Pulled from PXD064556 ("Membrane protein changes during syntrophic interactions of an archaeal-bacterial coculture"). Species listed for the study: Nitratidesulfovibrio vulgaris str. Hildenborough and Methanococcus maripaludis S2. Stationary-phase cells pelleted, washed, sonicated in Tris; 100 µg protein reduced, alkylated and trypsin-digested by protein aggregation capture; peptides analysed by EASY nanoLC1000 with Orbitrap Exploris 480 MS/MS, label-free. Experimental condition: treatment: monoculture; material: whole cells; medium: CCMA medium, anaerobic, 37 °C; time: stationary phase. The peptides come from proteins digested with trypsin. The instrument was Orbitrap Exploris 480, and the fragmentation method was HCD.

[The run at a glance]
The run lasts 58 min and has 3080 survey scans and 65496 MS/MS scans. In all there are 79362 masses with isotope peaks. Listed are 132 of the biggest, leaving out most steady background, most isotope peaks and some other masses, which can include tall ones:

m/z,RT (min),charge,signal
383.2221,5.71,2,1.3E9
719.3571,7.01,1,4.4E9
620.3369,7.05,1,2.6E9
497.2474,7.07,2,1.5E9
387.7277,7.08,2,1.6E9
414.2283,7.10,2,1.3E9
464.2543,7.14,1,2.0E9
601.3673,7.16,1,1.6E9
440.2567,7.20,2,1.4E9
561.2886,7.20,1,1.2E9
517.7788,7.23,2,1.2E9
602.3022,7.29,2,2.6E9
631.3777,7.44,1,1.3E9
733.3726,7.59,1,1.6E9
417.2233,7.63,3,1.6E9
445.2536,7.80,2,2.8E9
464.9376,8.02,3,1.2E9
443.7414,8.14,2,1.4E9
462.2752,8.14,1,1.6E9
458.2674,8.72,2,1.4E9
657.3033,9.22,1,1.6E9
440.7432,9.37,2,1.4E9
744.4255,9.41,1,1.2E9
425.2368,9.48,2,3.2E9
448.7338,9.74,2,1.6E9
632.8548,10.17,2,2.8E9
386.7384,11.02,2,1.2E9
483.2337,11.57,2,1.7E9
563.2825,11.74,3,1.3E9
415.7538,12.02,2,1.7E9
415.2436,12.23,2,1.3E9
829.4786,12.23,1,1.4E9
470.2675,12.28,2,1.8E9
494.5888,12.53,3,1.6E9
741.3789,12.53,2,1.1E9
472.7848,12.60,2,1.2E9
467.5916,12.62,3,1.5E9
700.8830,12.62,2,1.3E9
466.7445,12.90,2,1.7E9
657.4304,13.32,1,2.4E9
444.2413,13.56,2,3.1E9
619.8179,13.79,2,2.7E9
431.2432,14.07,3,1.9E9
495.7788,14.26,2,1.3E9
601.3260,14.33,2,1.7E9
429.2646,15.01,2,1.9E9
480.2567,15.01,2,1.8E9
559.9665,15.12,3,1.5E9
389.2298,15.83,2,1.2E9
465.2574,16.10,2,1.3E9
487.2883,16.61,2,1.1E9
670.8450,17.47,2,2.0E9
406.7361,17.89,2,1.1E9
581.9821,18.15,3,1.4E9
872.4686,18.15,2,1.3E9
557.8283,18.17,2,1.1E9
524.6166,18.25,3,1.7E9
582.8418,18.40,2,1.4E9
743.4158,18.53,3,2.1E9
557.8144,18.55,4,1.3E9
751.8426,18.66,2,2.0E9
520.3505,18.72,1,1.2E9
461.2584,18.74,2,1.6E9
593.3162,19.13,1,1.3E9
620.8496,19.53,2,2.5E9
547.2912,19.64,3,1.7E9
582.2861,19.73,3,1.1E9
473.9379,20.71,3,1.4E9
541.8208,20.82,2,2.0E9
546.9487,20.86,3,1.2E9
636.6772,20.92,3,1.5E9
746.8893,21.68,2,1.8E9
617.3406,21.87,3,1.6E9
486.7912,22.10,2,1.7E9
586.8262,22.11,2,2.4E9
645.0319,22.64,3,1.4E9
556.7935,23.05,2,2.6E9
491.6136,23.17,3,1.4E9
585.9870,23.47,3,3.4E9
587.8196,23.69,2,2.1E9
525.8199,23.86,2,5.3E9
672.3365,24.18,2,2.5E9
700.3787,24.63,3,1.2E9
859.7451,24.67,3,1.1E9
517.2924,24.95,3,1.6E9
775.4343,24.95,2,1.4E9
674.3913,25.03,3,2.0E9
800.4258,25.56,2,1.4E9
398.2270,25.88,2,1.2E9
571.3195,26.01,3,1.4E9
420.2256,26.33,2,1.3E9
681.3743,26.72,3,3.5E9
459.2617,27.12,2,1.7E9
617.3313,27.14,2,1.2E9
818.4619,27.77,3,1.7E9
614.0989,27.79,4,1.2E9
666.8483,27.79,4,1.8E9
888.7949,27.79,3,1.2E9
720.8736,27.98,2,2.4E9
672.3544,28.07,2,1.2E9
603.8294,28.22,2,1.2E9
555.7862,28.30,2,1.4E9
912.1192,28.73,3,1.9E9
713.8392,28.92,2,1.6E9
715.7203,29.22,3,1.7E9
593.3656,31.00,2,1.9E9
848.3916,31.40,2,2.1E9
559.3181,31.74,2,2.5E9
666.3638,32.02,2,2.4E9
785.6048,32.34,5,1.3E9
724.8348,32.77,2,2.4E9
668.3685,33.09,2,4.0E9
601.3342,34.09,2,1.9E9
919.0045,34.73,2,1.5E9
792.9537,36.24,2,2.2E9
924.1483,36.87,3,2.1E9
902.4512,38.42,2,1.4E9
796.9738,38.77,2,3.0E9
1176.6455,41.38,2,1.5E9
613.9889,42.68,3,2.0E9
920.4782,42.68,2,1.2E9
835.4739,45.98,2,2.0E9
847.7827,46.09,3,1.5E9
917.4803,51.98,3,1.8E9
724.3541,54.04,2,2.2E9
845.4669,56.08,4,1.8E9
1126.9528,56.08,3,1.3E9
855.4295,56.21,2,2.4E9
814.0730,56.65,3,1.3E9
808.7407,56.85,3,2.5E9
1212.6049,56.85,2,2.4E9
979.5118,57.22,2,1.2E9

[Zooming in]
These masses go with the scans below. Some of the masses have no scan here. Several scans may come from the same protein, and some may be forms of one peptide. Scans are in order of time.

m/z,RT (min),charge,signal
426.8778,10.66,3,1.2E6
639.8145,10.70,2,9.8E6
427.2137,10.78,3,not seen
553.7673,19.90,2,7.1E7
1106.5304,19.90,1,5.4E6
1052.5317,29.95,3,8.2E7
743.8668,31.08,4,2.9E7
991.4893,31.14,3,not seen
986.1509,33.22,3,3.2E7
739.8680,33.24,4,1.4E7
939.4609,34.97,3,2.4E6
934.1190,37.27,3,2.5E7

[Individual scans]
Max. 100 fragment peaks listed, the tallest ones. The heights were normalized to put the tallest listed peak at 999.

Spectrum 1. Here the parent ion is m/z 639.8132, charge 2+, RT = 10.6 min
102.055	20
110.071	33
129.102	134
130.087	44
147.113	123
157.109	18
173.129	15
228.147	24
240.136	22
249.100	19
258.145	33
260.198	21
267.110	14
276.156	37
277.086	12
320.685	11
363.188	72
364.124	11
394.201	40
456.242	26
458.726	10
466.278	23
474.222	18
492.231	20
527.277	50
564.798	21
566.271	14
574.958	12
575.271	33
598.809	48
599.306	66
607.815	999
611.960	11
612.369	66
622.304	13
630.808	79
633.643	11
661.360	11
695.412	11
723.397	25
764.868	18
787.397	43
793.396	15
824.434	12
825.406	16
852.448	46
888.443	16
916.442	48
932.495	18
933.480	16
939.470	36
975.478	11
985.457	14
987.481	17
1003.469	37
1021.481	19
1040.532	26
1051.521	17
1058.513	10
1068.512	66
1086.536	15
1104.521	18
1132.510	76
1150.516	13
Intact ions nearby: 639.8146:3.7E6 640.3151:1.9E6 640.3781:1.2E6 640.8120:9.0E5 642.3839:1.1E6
Fragment ions: 147.11 (y1 +K), 276.16 (y2 +E), 363.19 (y3 +S), 492.23 (y4 +E), 228.15 (b2 +RA), 456.24 (b4 +PM), 527.28 (b5 +A), 320.69 (b6++ +I), 787.40 (b7 +M(ox)), 394.20 (b7++), 916.44 (b8 +E), 458.73 (b8++), 1003.47 (b9 +S), 1132.51 (b10 +E), 129.10 (y1-H2O), 130.09 (y1-NH3), 258.15 (y2-H2O), 474.22 (y4-H2O), 575.27 (y5-CH4SO), 987.48 (y9-CH4SO), 1104.52 (y10-H2O), 723.40 (b7-CH4SO), 939.47 (b9-CH4SO), 985.46 (b9-H2O), 1068.51 (b10-CH4SO), 888.44 (a8), 975.48 (a9), 607.82 (precursor-CH4SO++), 630.81 (precursor-H2O++), 102.06 (imm(E))
Candidates:
  RAPMAIM(ox)ESEK 0.99

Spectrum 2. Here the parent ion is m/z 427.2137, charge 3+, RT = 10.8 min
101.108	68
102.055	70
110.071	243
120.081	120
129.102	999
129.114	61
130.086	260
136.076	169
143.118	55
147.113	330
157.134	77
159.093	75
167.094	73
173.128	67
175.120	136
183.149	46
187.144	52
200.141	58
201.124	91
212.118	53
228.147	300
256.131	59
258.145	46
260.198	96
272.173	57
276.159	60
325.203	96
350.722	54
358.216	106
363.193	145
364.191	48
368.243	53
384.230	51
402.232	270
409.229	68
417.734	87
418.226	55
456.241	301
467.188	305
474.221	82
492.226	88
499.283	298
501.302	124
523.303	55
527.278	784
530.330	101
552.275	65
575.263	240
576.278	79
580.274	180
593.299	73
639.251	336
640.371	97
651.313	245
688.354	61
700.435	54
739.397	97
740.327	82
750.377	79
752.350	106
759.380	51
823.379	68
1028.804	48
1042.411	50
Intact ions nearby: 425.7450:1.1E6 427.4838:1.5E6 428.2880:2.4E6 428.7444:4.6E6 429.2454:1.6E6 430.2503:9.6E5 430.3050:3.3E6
Fragment ions: 147.11 (y1 +K), 276.16 (y2 +E), 363.19 (y3 +S), 492.23 (y4 +E), 752.35 (y6 +IM(ox)), 823.38 (y7 +A), 228.15 (b2 +RA), 325.20 (b3 +P), 456.24 (b4 +M), 527.28 (b5 +A), 640.37 (b6 +I), 129.10 (y1-H2O), 130.09 (y1-NH3), 258.15 (y2-H2O), 474.22 (y4-H2O), 688.35 (y6-CH4SO), 129.11 (a1), 499.28 (a5), 101.11 (imm(K)), 102.06 (imm(E))
Candidates:
  RAPMAIM(ox)ESEK picked at isotope +1 0.99

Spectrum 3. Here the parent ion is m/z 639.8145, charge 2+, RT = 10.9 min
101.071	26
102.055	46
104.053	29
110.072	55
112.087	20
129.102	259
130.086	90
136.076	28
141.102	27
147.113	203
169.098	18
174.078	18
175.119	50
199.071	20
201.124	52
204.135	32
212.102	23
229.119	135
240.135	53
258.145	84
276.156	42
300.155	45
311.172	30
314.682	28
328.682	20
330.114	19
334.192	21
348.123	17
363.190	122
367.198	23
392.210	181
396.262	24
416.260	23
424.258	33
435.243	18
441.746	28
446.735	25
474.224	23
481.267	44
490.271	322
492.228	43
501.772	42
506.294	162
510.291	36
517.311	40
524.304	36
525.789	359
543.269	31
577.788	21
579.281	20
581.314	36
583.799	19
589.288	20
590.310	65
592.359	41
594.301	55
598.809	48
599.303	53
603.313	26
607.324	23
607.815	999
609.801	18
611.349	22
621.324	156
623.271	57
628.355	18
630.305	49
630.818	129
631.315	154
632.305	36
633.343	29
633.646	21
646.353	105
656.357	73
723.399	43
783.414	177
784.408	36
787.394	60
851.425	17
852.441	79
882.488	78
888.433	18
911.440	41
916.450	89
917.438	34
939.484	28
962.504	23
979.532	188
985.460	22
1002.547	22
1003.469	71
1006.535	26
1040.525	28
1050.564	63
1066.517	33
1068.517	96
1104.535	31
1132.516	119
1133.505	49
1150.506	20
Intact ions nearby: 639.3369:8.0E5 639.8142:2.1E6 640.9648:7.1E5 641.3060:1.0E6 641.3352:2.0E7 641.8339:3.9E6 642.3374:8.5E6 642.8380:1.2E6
The same precursor as scan 1 and at about the same time. A modification may sit on another residue here, which would move the fragments between the two sites. Recurring here: scan 1's b7, b8, b9, b10, y1, y2, y3 and y4.
Fragment ions: 147.11 (y1 +K), 276.16 (y2 +E), 363.19 (y3 +S), 492.23 (y4 +E), 623.27 (y5 +M), 543.27 (b5), 656.36 (b6 +I), 328.68 (b6++), 787.39 (b7 +M), 916.45 (b8 +E), 1003.47 (b9 +S), 1132.52 (b10 +E), 129.10 (y1-H2O), 130.09 (y1-NH3), 258.15 (y2-H2O), 474.22 (y4-H2O), 592.36 (b6-CH4SO), 723.40 (b7-CH4SO), 852.44 (b8-CH4SO), 985.46 (b9-H2O), 1068.52 (b10-CH4SO), 607.82 (precursor-CH4SO++), 630.82 (precursor-H2O++), 102.06 (imm(E)), 104.05 (imm(M)), 112.09 (imm(R-NH3)), 631.32 (precursor-H2O++ M+1)
Candidates:
  RAPM(ox)AIMESEK 0.99

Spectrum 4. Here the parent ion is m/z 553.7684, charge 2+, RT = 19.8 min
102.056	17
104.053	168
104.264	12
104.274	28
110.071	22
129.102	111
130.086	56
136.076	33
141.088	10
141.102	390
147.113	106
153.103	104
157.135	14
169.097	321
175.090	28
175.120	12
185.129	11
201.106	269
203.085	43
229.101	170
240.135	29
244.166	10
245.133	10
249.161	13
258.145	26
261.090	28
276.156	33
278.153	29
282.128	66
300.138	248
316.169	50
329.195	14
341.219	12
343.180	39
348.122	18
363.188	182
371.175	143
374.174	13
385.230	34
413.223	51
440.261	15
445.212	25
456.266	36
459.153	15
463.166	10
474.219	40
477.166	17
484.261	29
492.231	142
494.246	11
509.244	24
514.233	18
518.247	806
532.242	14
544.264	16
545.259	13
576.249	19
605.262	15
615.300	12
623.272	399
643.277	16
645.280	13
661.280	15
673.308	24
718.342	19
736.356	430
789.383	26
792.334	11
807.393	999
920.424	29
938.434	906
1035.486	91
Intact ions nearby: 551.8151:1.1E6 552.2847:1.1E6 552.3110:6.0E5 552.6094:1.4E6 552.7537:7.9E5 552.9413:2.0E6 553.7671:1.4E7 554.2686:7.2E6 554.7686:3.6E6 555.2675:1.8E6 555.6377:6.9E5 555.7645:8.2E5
Relative to scan 1, this peptide measures about 172.09 Da lighter. Recurring here: that scan's y1, y2, y3 and y4. Shifted by that mass: scan 1's b7 to 615.30 (b6 here).
Fragment ions: 147.11 (y1 +K), 276.16 (y2 +E), 363.19 (y3 +S), 492.23 (y4 +E), 623.27 (y5 +M), 736.36 (y6 +I), 807.39 (y7 +A), 938.43 (y8 +M), 1035.49 (y9 +P), 518.25 (y9++), 169.10 (b2 +AP), 300.14 (b3 +M), 371.18 (b4 +A), 484.26 (b5 +I), 615.30 (b6 +M), 129.10 (y1-H2O), 130.09 (y1-NH3), 258.15 (y2-H2O), 474.22 (y4-H2O), 605.26 (y5-H2O), 718.34 (y6-H2O), 789.38 (y7-H2O), 920.42 (y8-H2O), 509.24 (y9-H2O++), 282.13 (b3-H2O), 141.10 (a2), 343.18 (a4), 456.27 (a5), 157.14 (int. AI-CO), 175.09 (int. MA-CO), 185.13 (int. AI), 201.11 (int. PM-CO), 203.09 (int. MA), 229.10 (int. PM), 245.13 (int. IM), 261.09 (int. ME), 316.17 (int. MAI), 348.12 (int. MES), 374.17 (int. IME), 413.22 (int. PMAI), 445.21 (int. AIME), 477.17 (int. MESE), 544.26 (int. PMAIM), 673.31 (int. PMAIME), 102.06 (imm(E)), 104.05 (imm(M))
Candidates:
  APMAIMESEK 0.99

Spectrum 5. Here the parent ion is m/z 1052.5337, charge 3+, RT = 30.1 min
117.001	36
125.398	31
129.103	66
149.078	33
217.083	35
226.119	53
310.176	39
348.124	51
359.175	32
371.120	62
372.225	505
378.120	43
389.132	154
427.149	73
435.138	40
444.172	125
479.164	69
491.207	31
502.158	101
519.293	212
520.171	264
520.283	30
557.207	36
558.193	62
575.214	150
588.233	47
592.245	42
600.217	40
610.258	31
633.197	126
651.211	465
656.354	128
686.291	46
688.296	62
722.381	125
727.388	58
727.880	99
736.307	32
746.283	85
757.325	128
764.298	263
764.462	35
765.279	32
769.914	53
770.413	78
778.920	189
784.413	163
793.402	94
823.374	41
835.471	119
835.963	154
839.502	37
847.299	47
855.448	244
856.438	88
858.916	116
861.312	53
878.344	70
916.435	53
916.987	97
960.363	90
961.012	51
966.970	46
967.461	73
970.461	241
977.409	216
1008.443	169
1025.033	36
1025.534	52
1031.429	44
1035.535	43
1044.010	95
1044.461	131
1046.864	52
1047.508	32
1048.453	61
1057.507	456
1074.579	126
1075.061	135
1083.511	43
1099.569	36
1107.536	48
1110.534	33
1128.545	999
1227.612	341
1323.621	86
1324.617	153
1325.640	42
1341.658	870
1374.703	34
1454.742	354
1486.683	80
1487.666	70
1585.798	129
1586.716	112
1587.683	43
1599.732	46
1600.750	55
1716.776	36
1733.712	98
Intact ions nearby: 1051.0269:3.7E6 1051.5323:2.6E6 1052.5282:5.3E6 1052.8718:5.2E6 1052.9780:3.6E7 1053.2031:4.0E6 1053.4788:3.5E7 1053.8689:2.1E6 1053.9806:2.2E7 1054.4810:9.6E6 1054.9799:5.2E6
Fragment ions: 310.18 (y2 +YK), 1008.44 (y8), 1107.54 (y9 +V), 1323.62 (y11 +SE), 1486.68 (y12 +Y), 1599.73 (y13 +I), 839.50 (b8), 1099.57 (b10 +ME), 722.38 (b13++ +SEK), 778.92 (b14++ +I), 835.47 (b15++ +I), 916.99 (b16++ +Y), 1025.03 (b18++ +SE), 1074.58 (b19++ +V), 129.10 (y1-H2O), 520.28 (y4-H2O), 769.91 (b14-H2O++), 770.41 (b14-NH3++), 1046.86 (precursor-NH3+++), 1025.53 (b18++ M+1)
Candidates:
  AKRAPMAIMESEKIIYSEVPEDEEVYK 0.90
Probable co-eluting peptide: GDTDMMINVASDAGAHFPQK/2 at m/z 1052.98, with 372.23 (y3), 389.13 (b4), 519.29 (y4), 520.17 (b5), 651.21 (b6), 656.35 (y5), 727.39 (y6), 764.30 (b7), 784.41 (y7), 855.45 (y8), 878.34 (b8), 977.41 (b9), 1048.45 (b10), 1057.51 (y10), 1128.55 (y11), 1227.61 (y12), 1341.66 (y13), 1454.74 (y14)

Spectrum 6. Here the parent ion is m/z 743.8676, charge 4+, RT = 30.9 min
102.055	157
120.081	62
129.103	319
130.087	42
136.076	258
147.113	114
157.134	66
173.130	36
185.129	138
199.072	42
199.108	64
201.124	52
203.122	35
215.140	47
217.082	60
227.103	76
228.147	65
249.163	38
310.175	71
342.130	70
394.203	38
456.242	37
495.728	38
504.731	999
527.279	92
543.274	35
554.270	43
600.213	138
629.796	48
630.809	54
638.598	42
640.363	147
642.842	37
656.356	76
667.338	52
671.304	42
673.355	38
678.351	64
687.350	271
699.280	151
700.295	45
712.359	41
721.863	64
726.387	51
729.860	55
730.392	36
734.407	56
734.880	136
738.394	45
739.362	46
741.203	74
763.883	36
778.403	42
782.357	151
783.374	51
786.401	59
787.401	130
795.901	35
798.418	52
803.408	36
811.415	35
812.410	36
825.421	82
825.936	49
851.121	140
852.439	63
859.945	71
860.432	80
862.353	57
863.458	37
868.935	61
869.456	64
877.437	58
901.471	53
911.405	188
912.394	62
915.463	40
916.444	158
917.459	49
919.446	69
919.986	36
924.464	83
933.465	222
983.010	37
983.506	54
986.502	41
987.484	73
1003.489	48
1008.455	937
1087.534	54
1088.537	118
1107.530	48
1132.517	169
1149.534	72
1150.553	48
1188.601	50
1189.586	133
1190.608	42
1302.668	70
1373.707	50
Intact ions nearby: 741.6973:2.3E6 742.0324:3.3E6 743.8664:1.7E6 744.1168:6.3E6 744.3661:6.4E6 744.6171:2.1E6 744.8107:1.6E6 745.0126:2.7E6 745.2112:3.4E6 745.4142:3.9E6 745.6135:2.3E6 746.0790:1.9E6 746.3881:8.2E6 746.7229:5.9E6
Against scan 3, the neutral mass is about 1693.83 Da heavier. The peaks in common include that scan's b7, b8, b9, b10 and y1.
Fragment ions: 147.11 (y1 +K), 310.18 (y2 +Y), 667.34 (y5 +EEV), 782.36 (y6 +D), 911.41 (y7 +E), 1008.46 (y8 +P), 504.73 (y8++), 1107.53 (y9 +V), 554.27 (y9++), 228.15 (b2 +RA), 456.24 (b4 +PM), 527.28 (b5 +A), 640.36 (b6 +I), 787.40 (b7 +M(ox)), 394.20 (b7++), 916.44 (b8 +E), 1003.49 (b9 +S), 1132.52 (b10 +E), 630.81 (b11++ +K), 1373.71 (b12 +I), 687.35 (b12++), 825.42 (b14++ +IY), 868.94 (b15++ +S), 933.47 (b16++ +E), 983.01 (b17++ +V), 129.10 (y1-H2O), 130.09 (y1-NH3), 495.73 (y8-H2O++), 852.44 (b8-CH4SO), 678.35 (b12-H2O++), 734.88 (b13-H2O++), 859.95 (b15-H2O++), 860.43 (b15-NH3++), 924.46 (b16-H2O++), 1087.53 (b19-NH3++), 739.36 (precursor-H2O++++), 157.13 (int. AI-CO), 185.13 (int. AI), 199.07 (int. ES-H2O), 199.11 (int. PE-CO), 217.08 (int. ES), 227.10 (int. PE), 342.13 (int. PED), 102.06 (imm(E)), 136.08 (imm(Y)), 983.51 (b17++ M+1)
Candidates:
  RAPMAIM(ox)ESEKIIYSEVPEDEEVYK 0.98

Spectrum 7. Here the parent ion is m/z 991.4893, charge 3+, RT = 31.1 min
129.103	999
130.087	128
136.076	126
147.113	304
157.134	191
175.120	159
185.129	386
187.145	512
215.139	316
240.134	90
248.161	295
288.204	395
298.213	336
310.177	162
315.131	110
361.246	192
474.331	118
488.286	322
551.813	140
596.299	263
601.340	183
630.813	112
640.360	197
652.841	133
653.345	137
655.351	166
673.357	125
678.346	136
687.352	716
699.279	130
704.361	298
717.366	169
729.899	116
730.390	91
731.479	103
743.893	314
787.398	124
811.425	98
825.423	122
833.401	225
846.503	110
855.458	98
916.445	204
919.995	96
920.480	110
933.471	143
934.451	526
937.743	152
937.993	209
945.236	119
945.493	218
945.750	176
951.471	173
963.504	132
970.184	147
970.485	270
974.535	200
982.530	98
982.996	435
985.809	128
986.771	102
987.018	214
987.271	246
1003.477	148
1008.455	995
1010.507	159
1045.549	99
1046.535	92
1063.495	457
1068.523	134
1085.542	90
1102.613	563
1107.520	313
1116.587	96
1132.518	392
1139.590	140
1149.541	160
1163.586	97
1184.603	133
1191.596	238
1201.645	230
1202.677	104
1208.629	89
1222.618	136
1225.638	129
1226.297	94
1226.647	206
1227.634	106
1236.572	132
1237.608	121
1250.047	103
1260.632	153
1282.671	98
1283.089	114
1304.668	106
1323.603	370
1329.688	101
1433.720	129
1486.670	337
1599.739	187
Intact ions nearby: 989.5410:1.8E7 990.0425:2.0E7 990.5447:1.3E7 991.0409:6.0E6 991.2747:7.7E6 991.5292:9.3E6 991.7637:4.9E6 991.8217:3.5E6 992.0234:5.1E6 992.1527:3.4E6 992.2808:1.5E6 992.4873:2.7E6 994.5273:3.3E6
Same neutral mass as scan 6, in a different charge state and at about the same time. Recurring here: scan 6's b12++, b14++, b16++, b17++, y1, y2, y8 and y9.
Fragment ions: 147.11 (y1 +K), 310.18 (y2 +Y), 1008.46 (y8), 1107.52 (y9 +V), 1236.57 (y10 +E), 1323.60 (y11 +S), 1486.67 (y12 +Y), 1599.74 (y13 +I), 640.36 (b6), 787.40 (b7 +M(ox)), 916.45 (b8 +E), 1003.48 (b9 +S), 1132.52 (b10 +E), 1260.63 (b11 +K), 630.81 (b11++), 687.35 (b12++ +I), 743.89 (b13++ +I), 825.42 (b14++ +Y), 933.47 (b16++ +SE), 983.00 (b17++ +V), 129.10 (y1-H2O), 130.09 (y1-NH3), 1068.52 (b10-CH4SO), 678.35 (b12-H2O++), 985.81 (precursor-NH3+++), 136.08 (imm(Y))
Candidates:
  RAPMAIM(ox)ESEKIIYSEVPEDEEVYK 0.98

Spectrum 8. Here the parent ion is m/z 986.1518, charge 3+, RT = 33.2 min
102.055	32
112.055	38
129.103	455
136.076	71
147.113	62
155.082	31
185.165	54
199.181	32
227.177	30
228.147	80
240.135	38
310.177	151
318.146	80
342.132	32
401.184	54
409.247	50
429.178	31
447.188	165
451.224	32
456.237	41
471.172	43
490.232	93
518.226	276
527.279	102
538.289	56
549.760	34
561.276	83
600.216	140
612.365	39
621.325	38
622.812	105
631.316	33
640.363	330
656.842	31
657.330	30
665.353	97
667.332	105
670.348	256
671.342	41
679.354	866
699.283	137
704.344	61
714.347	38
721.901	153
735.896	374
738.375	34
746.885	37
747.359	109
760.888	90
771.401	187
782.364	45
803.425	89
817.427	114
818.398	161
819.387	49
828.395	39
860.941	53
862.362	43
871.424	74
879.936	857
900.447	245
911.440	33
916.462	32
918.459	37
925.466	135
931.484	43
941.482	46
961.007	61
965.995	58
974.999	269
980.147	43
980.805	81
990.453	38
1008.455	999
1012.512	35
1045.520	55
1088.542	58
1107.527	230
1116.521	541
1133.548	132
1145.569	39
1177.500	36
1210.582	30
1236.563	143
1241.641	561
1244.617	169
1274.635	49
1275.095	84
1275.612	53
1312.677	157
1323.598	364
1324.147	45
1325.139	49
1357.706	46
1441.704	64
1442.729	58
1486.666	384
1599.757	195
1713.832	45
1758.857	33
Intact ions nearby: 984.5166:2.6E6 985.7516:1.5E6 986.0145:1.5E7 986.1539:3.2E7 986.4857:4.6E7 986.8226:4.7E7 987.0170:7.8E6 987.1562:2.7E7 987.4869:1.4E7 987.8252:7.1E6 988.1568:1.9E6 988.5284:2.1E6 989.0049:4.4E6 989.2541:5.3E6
Against scan 6, the neutral mass is about 16.01 Da lighter. The peaks in common include scan 6's b5, b6, y1, y2, y5, y6, y8 and y9. Shifted by that mass, divided by the ion's charge: scan 6's b7 to 771.40, b8 to 900.45, b10 to 1116.52, b11++ to 622.81, b12 to 1357.71.
Fragment ions: 147.11 (y1 +K), 310.18 (y2 +Y), 409.25 (y3 +V), 538.29 (y4 +E), 667.33 (y5 +E), 782.36 (y6 +D), 1008.46 (y8 +PE), 1107.53 (y9 +V), 1236.56 (y10 +E), 1323.60 (y11 +S), 1486.67 (y12 +Y), 1599.76 (y13 +I), 228.15 (b2 +RA), 456.24 (b4 +PM), 527.28 (b5 +A), 640.36 (b6 +I), 771.40 (b7 +M), 900.45 (b8 +E), 1116.52 (b10 +SE), 1244.62 (b11 +K), 622.81 (b11++), 1357.71 (b12 +I), 679.35 (b12++), 735.90 (b13++ +I), 817.43 (b14++ +Y), 860.94 (b15++ +S), 925.47 (b16++ +E), 975.00 (b17++ +V), 1145.57 (b20++ +PED), 1324.15 (b23++ +EEV), 129.10 (y1-H2O), 990.45 (y8-H2O), 549.76 (b10-H2O++), 670.35 (b12-H2O++), 916.46 (b16-H2O++), 966.00 (b17-H2O++), 612.37 (a6), 980.15 (precursor-H2O+++), 199.18 (int. II-CO), 227.18 (int. II), 342.13 (int. PED), 471.17 (int. PEDE), 600.22 (int. PEDEE), 699.28 (int. PEDEEV), 102.06 (imm(E)), 136.08 (imm(Y))
Candidates:
  RAPMAIMESEKIIYSEVPEDEEVYK 0.99

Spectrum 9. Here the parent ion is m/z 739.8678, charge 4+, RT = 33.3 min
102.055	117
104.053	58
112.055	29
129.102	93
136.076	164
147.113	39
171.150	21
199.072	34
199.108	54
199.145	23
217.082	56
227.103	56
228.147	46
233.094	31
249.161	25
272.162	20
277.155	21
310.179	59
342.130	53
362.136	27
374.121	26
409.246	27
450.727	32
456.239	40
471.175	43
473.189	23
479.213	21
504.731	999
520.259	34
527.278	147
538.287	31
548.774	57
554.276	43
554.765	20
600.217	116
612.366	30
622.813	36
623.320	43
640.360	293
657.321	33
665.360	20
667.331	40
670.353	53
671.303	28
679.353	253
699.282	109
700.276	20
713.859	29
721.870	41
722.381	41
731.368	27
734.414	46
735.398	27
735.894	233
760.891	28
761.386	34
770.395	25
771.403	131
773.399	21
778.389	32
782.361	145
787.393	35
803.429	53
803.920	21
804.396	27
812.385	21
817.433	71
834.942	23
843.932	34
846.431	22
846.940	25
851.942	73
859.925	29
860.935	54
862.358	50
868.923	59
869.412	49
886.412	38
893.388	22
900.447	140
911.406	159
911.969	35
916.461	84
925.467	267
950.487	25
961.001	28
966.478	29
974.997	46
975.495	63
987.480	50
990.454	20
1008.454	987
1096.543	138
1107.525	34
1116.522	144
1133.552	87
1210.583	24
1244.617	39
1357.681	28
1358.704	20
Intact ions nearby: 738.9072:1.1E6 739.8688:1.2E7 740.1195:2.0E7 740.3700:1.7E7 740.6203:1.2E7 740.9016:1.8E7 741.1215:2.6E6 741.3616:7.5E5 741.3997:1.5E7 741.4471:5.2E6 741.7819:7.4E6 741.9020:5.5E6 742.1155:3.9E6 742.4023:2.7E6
Same neutral mass as scan 8, at another charge and at about the same time. Recurring here: scan 8's y1, y2, y3, y4, y5, y6, y8 and y9.
Fragment ions: 147.11 (y1 +K), 310.18 (y2 +Y), 409.25 (y3 +V), 538.29 (y4 +E), 667.33 (y5 +E), 782.36 (y6 +D), 911.41 (y7 +E), 1008.45 (y8 +P), 504.73 (y8++), 1107.53 (y9 +V), 657.32 (y16+++), 228.15 (b2 +RA), 456.24 (b4 +PM), 527.28 (b5 +A), 640.36 (b6 +I), 771.40 (b7 +M), 900.45 (b8 +E), 450.73 (b8++), 987.48 (b9 +S), 1116.52 (b10 +E), 1244.62 (b11 +K), 622.81 (b11++), 679.35 (b12++ +I), 735.89 (b13++ +I), 817.43 (b14++ +Y), 925.47 (b16++ +SE), 975.00 (b17++ +V), 129.10 (y1-H2O), 893.39 (y7-H2O), 990.45 (y8-H2O), 911.97 (y15-H2O++), 670.35 (b12-H2O++), 851.94 (b15-H2O++), 916.46 (b16-H2O++), 966.48 (b17-NH3++), 612.37 (a6), 199.07 (int. ES-H2O), 199.11 (int. PE-CO), 217.08 (int. ES), 227.10 (int. PE), 249.16 (int. IY-CO), 277.16 (int. IY), 342.13 (int. PED), 374.12 (int. EDE), 471.18 (int. PEDE), 473.19 (int. DEEV), 479.21 (int. YSEV), 600.22 (int. PEDEE), 699.28 (int. PEDEEV), 102.06 (imm(E)), 104.05 (imm(M)), 136.08 (imm(Y)), 623.32 (b11++ M+1), 975.50 (b17++ M+1)
Candidates:
  RAPMAIMESEKIIYSEVPEDEEVYK 0.99

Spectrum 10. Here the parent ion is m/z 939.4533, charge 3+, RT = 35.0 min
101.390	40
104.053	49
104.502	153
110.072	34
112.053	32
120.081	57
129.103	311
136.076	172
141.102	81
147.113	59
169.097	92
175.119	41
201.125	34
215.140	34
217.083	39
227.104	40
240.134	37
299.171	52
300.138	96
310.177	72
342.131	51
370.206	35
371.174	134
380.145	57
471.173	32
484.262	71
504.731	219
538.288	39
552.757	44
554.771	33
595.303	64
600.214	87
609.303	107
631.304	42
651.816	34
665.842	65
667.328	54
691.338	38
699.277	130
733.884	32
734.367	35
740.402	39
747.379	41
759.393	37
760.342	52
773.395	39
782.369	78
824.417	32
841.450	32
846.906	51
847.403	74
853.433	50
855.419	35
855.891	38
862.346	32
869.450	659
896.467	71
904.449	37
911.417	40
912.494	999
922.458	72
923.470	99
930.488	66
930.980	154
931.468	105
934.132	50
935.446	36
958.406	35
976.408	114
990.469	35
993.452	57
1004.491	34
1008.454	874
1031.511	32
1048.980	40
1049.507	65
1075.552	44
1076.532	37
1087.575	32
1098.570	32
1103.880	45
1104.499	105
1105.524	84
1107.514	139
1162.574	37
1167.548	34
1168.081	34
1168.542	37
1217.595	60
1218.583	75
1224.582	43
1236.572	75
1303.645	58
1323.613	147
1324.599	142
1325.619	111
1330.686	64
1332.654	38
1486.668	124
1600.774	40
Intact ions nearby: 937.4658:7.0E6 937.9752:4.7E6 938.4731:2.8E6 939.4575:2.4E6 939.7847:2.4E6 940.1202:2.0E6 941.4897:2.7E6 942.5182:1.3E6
Compared with scan 6, this peptide measures about 156.10 Da lighter. Shared peaks include scan 6's y1, y2, y5, y6, y7, y8, y8++ and y9. Moved by the same mass: that scan's b4 to 300.14 (b3 here), b5 to 371.17 (b4 here), b6 to 484.26 (b5 here), b7 to 631.30 (b6 here), b8 to 760.34 (b7 here).
Fragment ions: 147.11 (y1 +K), 310.18 (y2 +Y), 538.29 (y4 +EV), 667.33 (y5 +E), 782.37 (y6 +D), 911.42 (y7 +E), 1008.45 (y8 +P), 504.73 (y8++), 1107.51 (y9 +V), 1236.57 (y10 +E), 1323.61 (y11 +S), 1486.67 (y12 +Y), 1324.60 (y22++), 169.10 (b2 +AP), 300.14 (b3 +M), 371.17 (b4 +A), 484.26 (b5 +I), 631.30 (b6 +M(ox)), 760.34 (b7 +E), 976.41 (b9 +SE), 1104.50 (b10 +K), 552.76 (b10++), 1217.60 (b11 +I), 609.30 (b11++), 1330.69 (b12 +I), 665.84 (b12++), 747.38 (b13++ +Y), 855.42 (b15++ +SE), 129.10 (y1-H2O), 958.41 (b9-H2O), 846.91 (b15-NH3++), 141.10 (a2), 217.08 (int. ES), 227.10 (int. PE), 342.13 (int. PED), 380.15 (int. YSE), 471.17 (int. PEDE), 600.21 (int. PEDEE), 104.05 (imm(M)), 136.08 (imm(Y)), 847.40 (b15-NH3++ M+1)
Candidates:
  APMAIM(ox)ESEKIIYSEVPEDEEVYK 0.98

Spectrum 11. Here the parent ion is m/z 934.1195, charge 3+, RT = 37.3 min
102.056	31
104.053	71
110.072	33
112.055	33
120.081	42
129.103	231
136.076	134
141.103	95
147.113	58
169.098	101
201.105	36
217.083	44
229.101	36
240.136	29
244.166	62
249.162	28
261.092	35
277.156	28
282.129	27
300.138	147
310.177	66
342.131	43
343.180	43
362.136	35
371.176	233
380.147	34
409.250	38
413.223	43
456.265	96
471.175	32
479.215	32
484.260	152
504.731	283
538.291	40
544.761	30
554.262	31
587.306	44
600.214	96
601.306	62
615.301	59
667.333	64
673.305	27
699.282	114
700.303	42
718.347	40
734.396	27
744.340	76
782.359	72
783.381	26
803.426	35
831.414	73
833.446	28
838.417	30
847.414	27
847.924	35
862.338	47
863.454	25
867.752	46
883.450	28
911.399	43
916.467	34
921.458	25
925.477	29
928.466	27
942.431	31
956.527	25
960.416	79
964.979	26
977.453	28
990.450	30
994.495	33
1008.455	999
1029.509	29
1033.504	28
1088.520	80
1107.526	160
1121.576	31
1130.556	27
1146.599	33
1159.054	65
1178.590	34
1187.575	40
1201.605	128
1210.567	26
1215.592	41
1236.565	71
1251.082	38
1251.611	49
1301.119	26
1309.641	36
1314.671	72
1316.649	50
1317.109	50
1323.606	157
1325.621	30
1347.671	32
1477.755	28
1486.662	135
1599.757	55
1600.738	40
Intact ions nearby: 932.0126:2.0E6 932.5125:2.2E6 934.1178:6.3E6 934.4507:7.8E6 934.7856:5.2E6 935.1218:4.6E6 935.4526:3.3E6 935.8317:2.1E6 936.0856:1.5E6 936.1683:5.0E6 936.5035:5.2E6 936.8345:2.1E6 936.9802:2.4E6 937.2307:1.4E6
Relative to scan 10, this peptide measures about 16.00 Da lighter. Shared peaks include scan 10's y6, y7, y8, y8++, y9, y10, y11 and y12. Moved by the same mass, divided by the ion's charge: scan 10's b6 to 615.30, b7 to 744.34, b9 to 960.42, b10 to 1088.52, b10++ to 544.76.
Fragment ions: 147.11 (y1 +K), 310.18 (y2 +Y), 409.25 (y3 +V), 538.29 (y4 +E), 667.33 (y5 +E), 782.36 (y6 +D), 911.40 (y7 +E), 1008.46 (y8 +P), 504.73 (y8++), 1107.53 (y9 +V), 554.26 (y9++), 1236.57 (y10 +E), 1323.61 (y11 +S), 1486.66 (y12 +Y), 1599.76 (y13 +I), 1159.05 (y19++), 1215.59 (y20++ +I), 169.10 (b2 +AP), 300.14 (b3 +M), 371.18 (b4 +A), 484.26 (b5 +I), 615.30 (b6 +M), 744.34 (b7 +E), 960.42 (b9 +SE), 1088.52 (b10 +K), 544.76 (b10++), 1201.61 (b11 +I), 601.31 (b11++), 1314.67 (b12 +I), 1477.76 (b13 +Y), 847.41 (b15++ +SE), 129.10 (y1-H2O), 990.45 (y8-H2O), 847.92 (y14-H2O++), 282.13 (b3-H2O), 838.42 (b15-H2O++), 141.10 (a2), 343.18 (a4), 456.27 (a5), 587.31 (a6), 201.11 (int. PM-CO), 217.08 (int. ES), 229.10 (int. PM), 249.16 (int. IY-CO), 261.09 (int. ME), 277.16 (int. IY), 342.13 (int. PED), 362.14 (int. YSE-H2O), 380.15 (int. YSE), 413.22 (int. PMAI), 471.18 (int. PEDE), 479.22 (int. YSEV), 600.21 (int. PEDEE), 673.31 (int. PMAIME), 699.28 (int. PEDEEV), 102.06 (imm(E)), 104.05 (imm(M)), 136.08 (imm(Y))
Candidates:
  APMAIMESEKIIYSEVPEDEEVYK 0.99

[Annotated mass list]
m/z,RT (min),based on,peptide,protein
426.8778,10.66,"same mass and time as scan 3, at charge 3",RAPM(ox)AIMESEK,hsp20
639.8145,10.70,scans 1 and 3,RAPM(ox)AIMESEK,hsp20
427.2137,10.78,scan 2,RAPMAIM(ox)ESEK picked at isotope +1,hsp20
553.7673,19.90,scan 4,APMAIMESEK,hsp20
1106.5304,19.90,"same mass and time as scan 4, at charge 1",APMAIMESEK,hsp20
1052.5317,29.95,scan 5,AKRAPMAIMESEKIIYSEVPEDEEVYK,hsp20
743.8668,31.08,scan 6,RAPMAIM(ox)ESEKIIYSEVPEDEEVYK,hsp20
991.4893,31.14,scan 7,RAPMAIM(ox)ESEKIIYSEVPEDEEVYK,hsp20
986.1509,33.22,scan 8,RAPMAIMESEKIIYSEVPEDEEVYK,hsp20
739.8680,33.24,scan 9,RAPMAIMESEKIIYSEVPEDEEVYK,hsp20
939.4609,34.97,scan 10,APMAIM(ox)ESEKIIYSEVPEDEEVYK,hsp20
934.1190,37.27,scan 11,APMAIMESEKIIYSEVPEDEEVYK,hsp20

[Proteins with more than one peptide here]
- Scans 1, 2, 3, 4, 5, 6, 7, 8, 9, 10 and 11: 5 peptides of Heat shock protein Hsp20 (hsp20, Q6LZE5). These scans cover residues 88-114 of its 154 residues.